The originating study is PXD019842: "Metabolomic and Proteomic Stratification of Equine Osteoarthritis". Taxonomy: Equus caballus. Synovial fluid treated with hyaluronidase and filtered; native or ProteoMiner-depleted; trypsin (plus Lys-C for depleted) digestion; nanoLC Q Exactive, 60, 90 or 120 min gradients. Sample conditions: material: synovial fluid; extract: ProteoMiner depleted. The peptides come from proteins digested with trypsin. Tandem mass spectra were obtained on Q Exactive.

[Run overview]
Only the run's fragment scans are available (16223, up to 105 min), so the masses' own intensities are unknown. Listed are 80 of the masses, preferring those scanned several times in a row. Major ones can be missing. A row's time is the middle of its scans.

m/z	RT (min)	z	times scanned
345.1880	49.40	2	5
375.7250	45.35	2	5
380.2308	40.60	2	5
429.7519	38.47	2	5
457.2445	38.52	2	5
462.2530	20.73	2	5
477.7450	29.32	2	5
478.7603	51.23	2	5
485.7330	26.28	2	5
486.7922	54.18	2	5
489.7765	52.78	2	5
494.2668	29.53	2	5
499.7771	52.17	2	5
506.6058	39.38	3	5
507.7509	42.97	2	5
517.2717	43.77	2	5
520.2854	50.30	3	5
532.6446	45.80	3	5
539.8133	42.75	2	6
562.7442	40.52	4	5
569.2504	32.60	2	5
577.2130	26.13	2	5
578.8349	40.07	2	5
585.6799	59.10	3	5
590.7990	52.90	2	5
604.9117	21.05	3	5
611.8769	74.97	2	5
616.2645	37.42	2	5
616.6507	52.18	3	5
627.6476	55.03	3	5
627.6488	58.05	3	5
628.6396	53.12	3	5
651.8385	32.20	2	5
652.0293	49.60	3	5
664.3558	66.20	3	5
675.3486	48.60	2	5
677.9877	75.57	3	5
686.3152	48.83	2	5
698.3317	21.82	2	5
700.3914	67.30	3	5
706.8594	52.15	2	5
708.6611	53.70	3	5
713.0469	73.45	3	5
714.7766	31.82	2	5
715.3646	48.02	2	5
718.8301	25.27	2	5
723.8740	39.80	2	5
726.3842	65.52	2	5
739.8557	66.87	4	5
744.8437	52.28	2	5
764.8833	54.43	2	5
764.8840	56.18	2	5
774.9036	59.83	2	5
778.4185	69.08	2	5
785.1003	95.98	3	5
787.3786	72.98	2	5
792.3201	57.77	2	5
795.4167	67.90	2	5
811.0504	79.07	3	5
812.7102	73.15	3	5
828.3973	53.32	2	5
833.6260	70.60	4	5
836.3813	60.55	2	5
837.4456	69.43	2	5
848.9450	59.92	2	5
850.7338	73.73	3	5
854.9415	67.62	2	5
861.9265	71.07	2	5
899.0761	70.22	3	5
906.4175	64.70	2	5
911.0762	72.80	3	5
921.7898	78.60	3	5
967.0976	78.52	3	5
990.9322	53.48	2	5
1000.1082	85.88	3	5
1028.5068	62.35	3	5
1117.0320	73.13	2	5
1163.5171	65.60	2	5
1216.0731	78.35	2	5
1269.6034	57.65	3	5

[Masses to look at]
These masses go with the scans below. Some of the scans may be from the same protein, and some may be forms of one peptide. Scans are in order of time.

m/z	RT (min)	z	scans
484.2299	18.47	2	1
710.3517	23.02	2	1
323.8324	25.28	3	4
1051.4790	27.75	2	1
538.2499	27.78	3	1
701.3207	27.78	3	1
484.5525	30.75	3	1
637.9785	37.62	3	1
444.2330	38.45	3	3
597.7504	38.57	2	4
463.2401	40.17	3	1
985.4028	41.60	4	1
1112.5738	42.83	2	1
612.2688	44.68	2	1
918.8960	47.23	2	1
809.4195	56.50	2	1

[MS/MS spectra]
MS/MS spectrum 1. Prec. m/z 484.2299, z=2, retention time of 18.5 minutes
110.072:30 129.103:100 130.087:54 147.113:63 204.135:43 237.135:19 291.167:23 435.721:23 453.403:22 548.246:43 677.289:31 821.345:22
Peptide: ERFDESGK
Reliability: 99%
Also possible: none
Protein: Tubulin polymerization-promoting protein family member 3 (TPPP3, A0A9L0T629)
Annotation:
110.072 30 unknown
129.103 100 y1-H2O
130.087 54 y1-NH3
147.113 63 y1
204.135 43 y2
237.135 19 unknown
291.167 23 y3
435.721 23 unknown
453.403 22 unknown
548.246 43 b4
677.289 31 b5
821.345 22 b7

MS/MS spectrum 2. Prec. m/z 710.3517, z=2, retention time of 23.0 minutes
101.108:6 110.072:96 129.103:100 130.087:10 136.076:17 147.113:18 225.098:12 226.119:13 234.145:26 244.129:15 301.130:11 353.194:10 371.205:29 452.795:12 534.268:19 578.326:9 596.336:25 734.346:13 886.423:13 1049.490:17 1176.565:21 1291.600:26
Peptide: KDGGGASLAEYHSK
Reliability: 99%
Also possible: none
Protein: Apolipoprotein A-I (APOA1, A0A9L0RR06)
Annotation:
101.108 6 a1
110.072 96 immonium H
129.103 100 y1-H2O
130.087 10 y1-NH3
136.076 17 immonium Y
147.113 18 y1
225.098 12 int HS
226.119 13 b2-H2O
234.145 26 y2
244.129 15 b2
301.130 11 int YH
353.194 10 y3-H2O
371.205 29 y3
452.795 12 unknown
534.268 19 y4
578.326 9 unknown
596.336 25 unknown
734.346 13 y6
886.423 13 b10
1049.490 17 b11
1176.565 21 y12
1291.600 26 y13

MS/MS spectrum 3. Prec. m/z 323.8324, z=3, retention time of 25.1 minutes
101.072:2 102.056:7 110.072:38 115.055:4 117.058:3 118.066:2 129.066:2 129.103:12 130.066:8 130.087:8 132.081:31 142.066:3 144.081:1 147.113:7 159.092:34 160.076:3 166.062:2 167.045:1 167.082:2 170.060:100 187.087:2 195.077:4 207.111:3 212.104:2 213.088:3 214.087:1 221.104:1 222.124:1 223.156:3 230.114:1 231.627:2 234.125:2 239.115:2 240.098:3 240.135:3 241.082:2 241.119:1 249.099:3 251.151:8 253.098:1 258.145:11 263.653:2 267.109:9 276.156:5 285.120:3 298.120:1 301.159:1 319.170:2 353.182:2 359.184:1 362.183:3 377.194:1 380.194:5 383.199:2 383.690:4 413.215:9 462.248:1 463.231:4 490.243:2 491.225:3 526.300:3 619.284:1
Peptide: WQELHEK
Reliability: 98%
Also possible: none
Protein: Apolipoprotein A-I (APOA1, A0A9L0RR06)
Annotation:
101.072 2 immonium Q
102.056 7 immonium E
110.072 38 immonium H
115.055 4 unknown
117.058 3 unknown
118.066 2 unknown
129.066 2 unknown
129.103 12 y1-H2O
130.066 8 unknown
130.087 8 y1-NH3
132.081 31 unknown
142.066 3 unknown
144.081 1 unknown
147.113 7 y1
159.092 34 immonium W
160.076 3 unknown
166.062 2 unknown
167.045 1 unknown
167.082 2 unknown
170.060 100 unknown
187.087 2 unknown
195.077 4 unknown
207.111 3 y3++
212.104 2 unknown
213.088 3 unknown
214.087 1 unknown
221.104 1 unknown
222.124 1 unknown
223.156 3 unknown
230.114 1 unknown
231.627 2 unknown
234.125 2 unknown
239.115 2 unknown
240.098 3 unknown
240.135 3 unknown
241.082 2 unknown
241.119 1 unknown
249.099 3 unknown
251.151 8 unknown
253.098 1 unknown
258.145 11 y2-H2O
263.653 2 y4++
267.109 9 unknown
276.156 5 y2
285.120 3 unknown
298.120 1 b2-NH3
301.159 1 unknown
319.170 2 y5-H2O++
353.182 2 unknown
359.184 1 unknown
362.183 3 int ELH-H2O
377.194 1 unknown
380.194 5 int ELH
383.199 2 y6-H2O++
383.690 4 y6-NH3++
413.215 9 y3
462.248 1 unknown
463.231 4 unknown
490.243 2 unknown
491.225 3 unknown
526.300 3 y4
619.284 1 unknown

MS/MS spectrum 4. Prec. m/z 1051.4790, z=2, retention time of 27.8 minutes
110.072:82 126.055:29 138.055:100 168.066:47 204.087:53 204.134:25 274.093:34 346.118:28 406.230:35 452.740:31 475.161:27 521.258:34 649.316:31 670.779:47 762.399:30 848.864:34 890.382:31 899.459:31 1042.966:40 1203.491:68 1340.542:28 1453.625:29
Peptide: (+57.02)-C(+57.02)QEPC(+57.02)RDTVHIQDTTGK
Reliability: 70%
Also possible: none
Protein: Fibrinogen gamma chain (FGG, F6W2Y1), if the peptide is right
Annotation:
110.072 82 immonium H
126.055 29 unknown
138.055 100 unknown
168.066 47 unknown
204.087 53 unknown
204.134 25 y2
274.093 34 unknown
346.118 28 b2
406.230 35 y4
452.740 31 unknown
475.161 27 b3
521.258 34 y5
649.316 31 y6
670.779 47 b10++
762.399 30 y7
848.864 34 b13++
890.382 31 b14-H2O++
899.459 31 y8
1042.966 40 precursor-NH3++
1203.491 68 b9
1340.542 28 b10
1453.625 29 b11

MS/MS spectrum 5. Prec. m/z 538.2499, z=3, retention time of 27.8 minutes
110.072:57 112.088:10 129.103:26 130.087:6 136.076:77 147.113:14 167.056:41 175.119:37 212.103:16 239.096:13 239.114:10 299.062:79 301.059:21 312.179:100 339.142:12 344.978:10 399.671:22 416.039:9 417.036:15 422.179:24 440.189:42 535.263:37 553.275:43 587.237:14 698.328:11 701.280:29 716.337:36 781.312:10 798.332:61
Peptide: (+57.02)-GSHTLYVPNC(+57.02)DHR
Reliability: 65%
Also possible: GSH(+57.02)TLYVPNC(+57.02)DHR (prob. 10%)
Protein: Insulin-like growth factor-binding protein 6 (IGFBP6, A0A9L0RQ35), if the peptide is right
Annotation, taking the likeliest candidate:
110.072 57 immonium H
112.088 10 immonium R-NH3
129.103 26 unknown
130.087 6 unknown
136.076 77 immonium Y
147.113 14 unknown
167.056 41 unknown
175.119 37 y1
212.103 16 int PN
239.096 13 unknown
239.114 10 int HT
299.062 79 unknown
301.059 21 unknown
312.179 100 y2
339.142 12 b3
344.978 10 unknown
399.671 22 y6++
416.039 9 unknown
417.036 15 unknown
422.179 24 b4-H2O
440.189 42 b4
535.263 37 b5-H2O
553.275 43 b5
587.237 14 y4
698.328 11 b6-H2O
701.280 29 y5
716.337 36 b6
781.312 10 y6-NH3
798.332 61 y6

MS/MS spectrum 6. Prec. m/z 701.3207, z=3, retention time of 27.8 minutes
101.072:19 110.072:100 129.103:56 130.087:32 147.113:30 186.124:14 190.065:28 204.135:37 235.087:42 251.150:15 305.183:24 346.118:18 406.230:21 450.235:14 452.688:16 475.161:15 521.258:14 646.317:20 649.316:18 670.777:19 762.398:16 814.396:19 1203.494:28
Peptide: (+57.02)-C(+57.02)QEPC(+57.02)RDTVHIQDTTGK
Reliability: 75%
Also possible: none
Protein: Fibrinogen gamma chain (FGG, F6W2Y1), if the peptide is right
Annotation:
101.072 19 immonium Q
110.072 100 immonium H
129.103 56 y1-H2O
130.087 32 y1-NH3
147.113 30 y1
186.124 14 y2-H2O
190.065 28 a1
204.135 37 y2
235.087 42 unknown
251.150 15 int HI
305.183 24 y3
346.118 18 b2
406.230 21 y4
450.235 14 y8++
452.688 16 unknown
475.161 15 b3
521.258 14 y5
646.317 20 unknown
649.316 18 y6
670.777 19 b10++
762.398 16 y7
814.396 19 y14++
1203.494 28 b9

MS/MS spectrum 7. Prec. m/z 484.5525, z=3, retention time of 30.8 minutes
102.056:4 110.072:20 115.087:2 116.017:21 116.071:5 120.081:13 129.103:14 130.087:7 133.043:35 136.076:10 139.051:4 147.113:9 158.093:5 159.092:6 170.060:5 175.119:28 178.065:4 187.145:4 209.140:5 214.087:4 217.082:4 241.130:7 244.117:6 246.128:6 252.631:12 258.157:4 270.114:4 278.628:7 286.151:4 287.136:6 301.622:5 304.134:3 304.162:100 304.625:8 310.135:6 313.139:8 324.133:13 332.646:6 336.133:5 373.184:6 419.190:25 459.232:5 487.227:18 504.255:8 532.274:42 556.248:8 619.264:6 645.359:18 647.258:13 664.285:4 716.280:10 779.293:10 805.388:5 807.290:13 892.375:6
Peptide: TRDNC(+57.02)C(+57.02)ILDER
Reliability: 99%
Also possible: none
Protein: Fibrinogen gamma chain (FGG, F6W2Y1)
Annotation:
102.056 4 immonium E
110.072 20 unknown
115.087 2 unknown
116.017 21 unknown
116.071 5 unknown
120.081 13 unknown
129.103 14 unknown
130.087 7 unknown
133.043 35 immonium C(cam)
136.076 10 unknown
139.051 4 unknown
147.113 9 unknown
158.093 5 y1-NH3
159.092 6 unknown
170.060 5 unknown
175.119 28 y1
178.065 4 unknown
187.145 4 unknown
209.140 5 unknown
214.087 4 unknown
217.082 4 unknown
241.130 7 b2-NH3
244.117 6 b4++
246.128 6 unknown
252.631 12 unknown
258.157 4 b2
270.114 4 unknown
278.628 7 unknown
286.151 4 y2-H2O
287.136 6 y2-NH3
301.622 5 unknown
304.134 3 unknown
304.162 100 y2
304.625 8 unknown
310.135 6 unknown
313.139 8 unknown
324.133 13 b5++
332.646 6 unknown
336.133 5 unknown
373.184 6 b3
419.190 25 y3
459.232 5 a4
487.227 18 b4
504.255 8 unknown
532.274 42 y4
556.248 8 unknown
619.264 6 a5
645.359 18 y5
647.258 13 b5
664.285 4 unknown
716.280 10 unknown
779.293 10 a6
805.388 5 y6
807.290 13 b6
892.375 6 unknown

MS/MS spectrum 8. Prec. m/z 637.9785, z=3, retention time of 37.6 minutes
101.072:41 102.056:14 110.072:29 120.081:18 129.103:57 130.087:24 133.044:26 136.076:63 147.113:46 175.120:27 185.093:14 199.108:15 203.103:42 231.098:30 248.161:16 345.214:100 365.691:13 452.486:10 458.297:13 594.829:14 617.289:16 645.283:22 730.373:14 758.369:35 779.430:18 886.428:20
Peptide: TEEREIQC(+57.02)SGYTLPTK
Reliability: 99%
Also possible: none
Protein: Cartilage intermediate layer protein (CILP, F7C2J3)
Annotation:
101.072 41 immonium Q
102.056 14 immonium E
110.072 29 unknown
120.081 18 unknown
129.103 57 y1-H2O
130.087 24 y1-NH3
133.044 26 immonium C(cam)
136.076 63 immonium Y
147.113 46 y1
175.120 27 unknown
185.093 14 unknown
199.108 15 int PT
203.103 42 a2
231.098 30 b2
248.161 16 y2
345.214 100 y3
365.691 13 unknown
452.486 10 unknown
458.297 13 y4
594.829 14 unknown
617.289 16 a5
645.283 22 b5
730.373 14 a6
758.369 35 b6
779.430 18 y7
886.428 20 b7

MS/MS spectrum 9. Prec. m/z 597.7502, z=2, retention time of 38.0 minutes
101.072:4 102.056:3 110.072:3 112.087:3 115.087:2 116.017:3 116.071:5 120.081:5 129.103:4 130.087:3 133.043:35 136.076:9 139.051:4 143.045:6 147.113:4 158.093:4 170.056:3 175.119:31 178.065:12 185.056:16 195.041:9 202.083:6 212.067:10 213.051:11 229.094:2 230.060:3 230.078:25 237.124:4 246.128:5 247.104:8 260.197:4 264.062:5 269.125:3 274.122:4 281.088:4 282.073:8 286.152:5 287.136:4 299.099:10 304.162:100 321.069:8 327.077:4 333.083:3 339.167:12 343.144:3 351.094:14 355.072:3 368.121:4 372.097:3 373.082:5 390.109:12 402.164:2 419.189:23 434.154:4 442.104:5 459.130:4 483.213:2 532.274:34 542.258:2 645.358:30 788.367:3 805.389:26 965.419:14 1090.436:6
Compared with scan 7, the neutral mass is about 257.15 Da lighter. Shared peaks include that scan's y1, y2, y3, y4, y5 and y6. Moved by the same mass: that scan's b4 to 230.078 (b2 here), b5 to 390.109 (b3 here).
Peptide: DNC(+57.02)C(+57.02)ILDER
Reliability: 99%
Also possible: none
Protein: Fibrinogen gamma chain (FGG, F6W2Y1)
Annotation:
101.072 4 unknown
102.056 3 immonium E
110.072 3 unknown
112.087 3 immonium R-NH3
115.087 2 unknown
116.017 3 unknown
116.071 5 unknown
120.081 5 unknown
129.103 4 unknown
130.087 3 unknown
133.043 35 immonium C(cam)
136.076 9 unknown
139.051 4 unknown
143.045 6 unknown
147.113 4 unknown
158.093 4 y1-NH3
170.056 3 unknown
175.119 31 y1
178.065 12 unknown
185.056 16 unknown
195.041 9 unknown
202.083 6 a2
212.067 10 b2-H2O
213.051 11 b2-NH3
229.094 2 unknown
230.060 3 unknown
230.078 25 b2
237.124 4 unknown
246.128 5 int C(+57.02)I-CO
247.104 8 unknown
260.197 4 unknown
264.062 5 unknown
269.125 3 unknown
274.122 4 int C(+57.02)I
281.088 4 unknown
282.073 8 unknown
286.152 5 y2-H2O
287.136 4 y2-NH3
299.099 10 unknown
304.162 100 y2
321.069 8 int C(+57.02)C(+57.02)
327.077 4 unknown
333.083 3 unknown
339.167 12 unknown
343.144 3 unknown
351.094 14 unknown
355.072 3 unknown
368.121 4 unknown
372.097 3 b3-H2O
373.082 5 b3-NH3
390.109 12 b3
402.164 2 y3-NH3
419.189 23 y3
434.154 4 int C(+57.02)C(+57.02)I
442.104 5 unknown
459.130 4 unknown
483.213 2 y7++
532.274 34 y4
542.258 2 unknown
645.358 30 y5
788.367 3 y6-NH3
805.389 26 y6
965.419 14 y7
1090.436 6 unknown

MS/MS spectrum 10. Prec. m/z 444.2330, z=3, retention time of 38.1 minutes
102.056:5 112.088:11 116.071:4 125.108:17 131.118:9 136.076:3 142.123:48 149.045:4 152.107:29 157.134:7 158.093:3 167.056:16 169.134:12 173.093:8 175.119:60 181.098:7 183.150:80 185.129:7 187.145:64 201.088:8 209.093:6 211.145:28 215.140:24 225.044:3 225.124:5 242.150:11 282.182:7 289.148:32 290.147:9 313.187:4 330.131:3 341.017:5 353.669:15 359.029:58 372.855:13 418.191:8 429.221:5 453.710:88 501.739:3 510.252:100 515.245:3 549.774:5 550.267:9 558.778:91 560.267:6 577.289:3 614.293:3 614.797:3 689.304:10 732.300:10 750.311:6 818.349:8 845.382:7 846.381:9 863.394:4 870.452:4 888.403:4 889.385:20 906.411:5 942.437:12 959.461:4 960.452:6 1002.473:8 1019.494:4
Peptide: LTPLAEEMRDR
Reliability: 99%
Also possible: none
Protein: Apolipoprotein A-I (APOA1, A0A9L0RR06)
Annotation:
102.056 5 immonium E
112.088 11 immonium R-NH3
116.071 4 unknown
125.108 17 unknown
131.118 9 unknown
136.076 3 unknown
142.123 48 unknown
149.045 4 unknown
152.107 29 unknown
157.134 7 int LA-CO
158.093 3 y1-NH3
167.056 16 unknown
169.134 12 unknown
173.093 8 int AE-CO
175.119 60 y1
181.098 7 unknown
183.150 80 int PL-CO
185.129 7 int LA
187.145 64 a2
201.088 8 int AE
209.093 6 unknown
211.145 28 int PL
215.140 24 b2
225.044 3 unknown
225.124 5 unknown
242.150 11 unknown
282.182 7 int PLA
289.148 32 y4++
290.147 9 y2
313.187 4 unknown
330.131 3 int AEE
341.017 5 unknown
353.669 15 y5++
359.029 58 unknown
372.855 13 y9+++
418.191 8 y6++
429.221 5 y3-NH3
453.710 88 y7++
501.739 3 y8-NH3++
510.252 100 y8++
515.245 3 unknown
549.774 5 y9-H2O++
550.267 9 y9-NH3++
558.778 91 y9++
560.267 6 y4-NH3
577.289 3 y4
614.293 3 unknown
614.797 3 unknown
689.304 10 y5-NH3
732.300 10 unknown
750.311 6 unknown
818.349 8 y6-NH3
845.382 7 unknown
846.381 9 unknown
863.394 4 unknown
870.452 4 unknown
888.403 4 y7-H2O
889.385 20 y7-NH3
906.411 5 y7
942.437 12 unknown
959.461 4 unknown
960.452 6 unknown
1002.473 8 y8-NH3
1019.494 4 y8

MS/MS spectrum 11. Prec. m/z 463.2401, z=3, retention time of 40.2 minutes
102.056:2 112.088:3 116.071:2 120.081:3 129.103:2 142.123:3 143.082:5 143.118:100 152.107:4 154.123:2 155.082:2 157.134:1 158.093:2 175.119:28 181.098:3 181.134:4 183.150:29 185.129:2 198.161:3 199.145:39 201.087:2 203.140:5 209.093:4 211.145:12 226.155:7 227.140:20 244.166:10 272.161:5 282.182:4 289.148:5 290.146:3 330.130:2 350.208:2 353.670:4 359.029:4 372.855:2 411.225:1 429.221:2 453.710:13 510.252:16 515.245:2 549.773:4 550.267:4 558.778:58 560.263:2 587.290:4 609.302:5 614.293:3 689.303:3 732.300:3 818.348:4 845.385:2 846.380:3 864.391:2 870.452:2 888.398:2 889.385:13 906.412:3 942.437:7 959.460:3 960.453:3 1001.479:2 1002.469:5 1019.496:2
Against scan 10, the neutral mass is about 57.02 Da heavier. Shared peaks include scan 10's y4++, y5++, y7, y7++, y8, y8++, y9++ and y9+++. Shifted by that mass: scan 10's b2 to 272.161.
Peptide: (+57.02)-LTPLAEEMRDR
Reliability: 85%
Also possible: none
Protein: Apolipoprotein A-I (APOA1, A0A9L0RR06)
Annotation:
102.056 2 immonium E
112.088 3 immonium R-NH3
116.071 2 unknown
120.081 3 unknown
129.103 2 unknown
142.123 3 unknown
143.082 5 unknown
143.118 100 a1
152.107 4 unknown
154.123 2 unknown
155.082 2 unknown
157.134 1 int LA-CO
158.093 2 y1-NH3
175.119 28 y1
181.098 3 unknown
181.134 4 unknown
183.150 29 int PL-CO
185.129 2 int LA
198.161 3 unknown
199.145 39 unknown
201.087 2 int AE
203.140 5 unknown
209.093 4 unknown
211.145 12 int PL
226.155 7 unknown
227.140 20 unknown
244.166 10 a2
272.161 5 b2
282.182 4 int PLA
289.148 5 y4++
290.146 3 y2
330.130 2 int AEE
350.208 2 unknown
353.670 4 y5++
359.029 4 unknown
372.855 2 y9+++
411.225 1 int PLAE
429.221 2 y3-NH3
453.710 13 y7++
510.252 16 y8++
515.245 2 unknown
549.773 4 unknown
550.267 4 y9-NH3++
558.778 58 y9++
560.263 2 y4-NH3
587.290 4 unknown
609.302 5 y10++
614.293 3 unknown
689.303 3 y5-NH3
732.300 3 unknown
818.348 4 y6-NH3
845.385 2 unknown
846.380 3 unknown
864.391 2 unknown
870.452 2 unknown
888.398 2 y7-H2O
889.385 13 y7-NH3
906.412 3 y7
942.437 7 unknown
959.460 3 unknown
960.453 3 unknown
1001.479 2 y8-H2O
1002.469 5 y8-NH3
1019.496 2 y8

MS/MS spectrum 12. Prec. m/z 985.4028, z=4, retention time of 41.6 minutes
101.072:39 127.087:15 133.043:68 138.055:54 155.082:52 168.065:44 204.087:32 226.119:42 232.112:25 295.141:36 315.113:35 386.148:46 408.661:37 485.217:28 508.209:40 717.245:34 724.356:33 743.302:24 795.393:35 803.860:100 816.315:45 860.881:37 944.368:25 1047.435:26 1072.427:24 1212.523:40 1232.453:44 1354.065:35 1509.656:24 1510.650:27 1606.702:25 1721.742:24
Peptide: C(+57.02)PGC(+57.02)GQGVQAGC(+57.02)PGAC(+57.02)VEEEDGGPPAEGC(+57.02)AEAGGC(+57.02)FRK
Reliability: 90%
Also possible: none
Protein: Insulin-like growth factor-binding protein 6 (IGFBP6, A0A9L0RQ35)
Annotation:
101.072 39 immonium Q
127.087 15 int PG-CO
133.043 68 a1
138.055 54 unknown
155.082 52 int PG
168.065 44 unknown
204.087 32 unknown
226.119 42 int PGA
232.112 25 unknown
295.141 36 unknown
315.113 35 b3
386.148 46 int AGC(+57.02)P
408.661 37 unknown
485.217 28 int PGAC(+57.02)V
508.209 40 unknown
717.245 34 b7
724.356 33 y6
743.302 24 unknown
795.393 35 y7
803.860 100 y15++
816.315 45 b8
860.881 37 y17++
944.368 25 b9
1047.435 26 y20++
1072.427 24 b11
1212.523 40 y11
1232.453 44 b12
1354.065 35 y26++
1509.656 24 y14
1510.650 27 y14 M+1
1606.702 25 y15
1721.742 24 unknown

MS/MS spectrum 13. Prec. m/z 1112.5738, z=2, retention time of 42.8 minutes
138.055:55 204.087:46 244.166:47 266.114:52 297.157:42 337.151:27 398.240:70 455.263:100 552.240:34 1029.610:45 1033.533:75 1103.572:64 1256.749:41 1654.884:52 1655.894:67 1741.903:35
Peptide: EGPAQSPGEDARPGPPLLGPGPK
Reliability: 90%
Also possible: none
Protein: Procollagen C-endopeptidase enhancer (PCOLCE, F6WZ69)
Annotation:
138.055 55 unknown
204.087 46 unknown
244.166 47 y2
266.114 52 b3-H2O
297.157 42 int PAQ
337.151 27 b4-H2O
398.240 70 y4
455.263 100 y5
552.240 34 b6-H2O
1029.610 45 y11
1033.533 75 unknown
1103.572 64 precursor-H2O++
1256.749 41 y13
1654.884 52 y17
1655.894 67 y17 M+1
1741.903 35 unknown

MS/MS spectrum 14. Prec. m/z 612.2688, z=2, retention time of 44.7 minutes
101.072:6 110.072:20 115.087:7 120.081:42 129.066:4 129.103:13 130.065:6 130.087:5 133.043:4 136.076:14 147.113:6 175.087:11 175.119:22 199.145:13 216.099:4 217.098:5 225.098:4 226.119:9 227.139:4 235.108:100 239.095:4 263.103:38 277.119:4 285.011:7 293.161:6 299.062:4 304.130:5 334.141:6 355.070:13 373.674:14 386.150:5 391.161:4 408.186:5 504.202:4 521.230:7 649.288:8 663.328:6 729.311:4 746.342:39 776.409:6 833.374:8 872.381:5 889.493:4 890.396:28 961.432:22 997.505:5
Peptide: DFAGSPQC(+57.02)WR
Reliability: 99%
Also possible: none
Protein: Cytokine like 1 (CYTL1, F6WCB7)
Annotation:
101.072 6 immonium Q
110.072 20 unknown
115.087 7 unknown
120.081 42 immonium F
129.066 4 int AG
129.103 13 unknown
130.065 6 unknown
130.087 5 unknown
133.043 4 immonium C(cam)
136.076 14 unknown
147.113 6 unknown
175.087 11 unknown
175.119 22 y1
199.145 13 unknown
216.099 4 int AGS
217.098 5 unknown
225.098 4 unknown
226.119 9 int PQ
227.139 4 unknown
235.108 100 a2
239.095 4 unknown
263.103 38 b2
277.119 4 unknown
285.011 7 unknown
293.161 6 unknown
299.062 4 unknown
304.130 5 unknown
334.141 6 b3
355.070 13 unknown
373.674 14 y5++
386.150 5 int PQC(+57.02)
391.161 4 b4
408.186 5 y6-H2O++
504.202 4 y3-NH3
521.230 7 y3
649.288 8 y4
663.328 6 unknown
729.311 4 y5-NH3
746.342 39 y5
776.409 6 unknown
833.374 8 y6
872.381 5 y7-H2O
889.493 4 unknown
890.396 28 y7
961.432 22 y8
997.505 5 unknown

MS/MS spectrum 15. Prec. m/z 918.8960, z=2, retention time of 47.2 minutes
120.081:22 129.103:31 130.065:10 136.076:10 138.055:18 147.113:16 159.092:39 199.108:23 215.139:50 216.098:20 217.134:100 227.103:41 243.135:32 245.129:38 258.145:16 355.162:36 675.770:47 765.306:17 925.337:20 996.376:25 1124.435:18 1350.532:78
Peptide: ELPFPEQAC(+57.02)C(+57.02)AEEEK
Reliability: 99%
Also possible: none
Protein: Extracellular matrix protein 1 (ECM1, F6QYS3)
Annotation:
120.081 22 immonium F
129.103 31 y1-H2O
130.065 10 unknown
136.076 10 unknown
138.055 18 unknown
147.113 16 y1
159.092 39 unknown
199.108 23 int PE-CO
215.139 50 a2
216.098 20 unknown
217.134 100 int PF-CO
227.103 41 int PE
243.135 32 b2
245.129 38 int PF
258.145 16 y2-H2O
355.162 36 int PEQ
675.770 47 y11++
765.306 17 y6
925.337 20 y7
996.376 25 y8
1124.435 18 y9
1350.532 78 y11

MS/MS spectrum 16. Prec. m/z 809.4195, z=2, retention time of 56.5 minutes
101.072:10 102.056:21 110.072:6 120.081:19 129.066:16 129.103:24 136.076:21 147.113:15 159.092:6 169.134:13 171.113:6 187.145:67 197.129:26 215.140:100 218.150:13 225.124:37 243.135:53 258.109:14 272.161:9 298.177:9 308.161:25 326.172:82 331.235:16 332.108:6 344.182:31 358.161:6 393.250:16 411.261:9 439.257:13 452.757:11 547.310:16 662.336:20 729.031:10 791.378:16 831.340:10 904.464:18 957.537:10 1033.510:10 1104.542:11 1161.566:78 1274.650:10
Peptide: ELTIGAELEDSEIAK
Reliability: 99%
Also possible: none
Protein: Protein S100-A6 (S100A6, O77691)
Annotation:
101.072 10 int GA-CO
102.056 21 a1
110.072 6 unknown
120.081 19 unknown
129.066 16 int GA
129.103 24 y1-H2O
136.076 21 unknown
147.113 15 y1
159.092 6 unknown
169.134 13 unknown
171.113 6 int IG
187.145 67 unknown
197.129 26 unknown
215.140 100 a2
218.150 13 y2
225.124 37 b2-H2O
243.135 53 b2
258.109 14 int GAE
272.161 9 int TIG
298.177 9 unknown
308.161 25 unknown
326.172 82 b3-H2O
331.235 16 y3
332.108 6 int EDS
344.182 31 b3
358.161 6 int LED
393.250 16 unknown
411.261 9 unknown
439.257 13 b4-H2O
452.757 11 unknown
547.310 16 y5
662.336 20 y6
729.031 10 unknown
791.378 16 y7
831.340 10 unknown
904.464 18 y8
957.537 10 unknown
1033.510 10 y9
1104.542 11 y10
1161.566 78 y11
1274.650 10 y12

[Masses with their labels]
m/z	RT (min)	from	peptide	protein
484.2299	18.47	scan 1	ERFDESGK	TPPP3
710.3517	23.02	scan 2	KDGGGASLAEYHSK	APOA1
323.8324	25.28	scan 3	WQELHEK	APOA1
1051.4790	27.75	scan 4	(+57.02)-C(+57.02)QEPC(+57.02)RDTVHIQDTTGK (uncertain)	FGG, if the peptide is right
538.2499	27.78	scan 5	(+57.02)-GSHTLYVPNC(+57.02)DHR (uncertain)	IGFBP6, if the peptide is right
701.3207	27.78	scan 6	(+57.02)-C(+57.02)QEPC(+57.02)RDTVHIQDTTGK (uncertain)	FGG, if the peptide is right
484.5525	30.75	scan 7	TRDNC(+57.02)C(+57.02)ILDER	FGG
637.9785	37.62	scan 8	TEEREIQC(+57.02)SGYTLPTK	CILP
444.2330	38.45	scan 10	LTPLAEEMRDR	APOA1
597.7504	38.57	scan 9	DNC(+57.02)C(+57.02)ILDER	FGG
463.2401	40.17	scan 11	(+57.02)-LTPLAEEMRDR	APOA1
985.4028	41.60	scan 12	C(+57.02)PGC(+57.02)GQGVQAGC(+57.02)PGAC(+57.02)VEEEDGGPPAEGC(+57.02)AEAGGC(+57.02)FRK	IGFBP6
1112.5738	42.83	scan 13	EGPAQSPGEDARPGPPLLGPGPK	PCOLCE
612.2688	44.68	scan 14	DFAGSPQC(+57.02)WR	CYTL1
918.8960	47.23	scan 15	ELPFPEQAC(+57.02)C(+57.02)AEEEK	ECM1
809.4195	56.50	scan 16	ELTIGAELEDSEIAK	S100A6

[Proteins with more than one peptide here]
- Scans 2, 3, 10 and 11: 3 peptides of Apolipoprotein A-I (APOA1, A0A9L0RR06). These scans cover residues 142-159 and 190-203 of its 251 residues.
- Scans 7 and 9: 2 peptides of Fibrinogen gamma chain (FGG, F6W2Y1). These scans cover residues 30-40 of its 444 residues. Scans 4 and 6 may belong here too.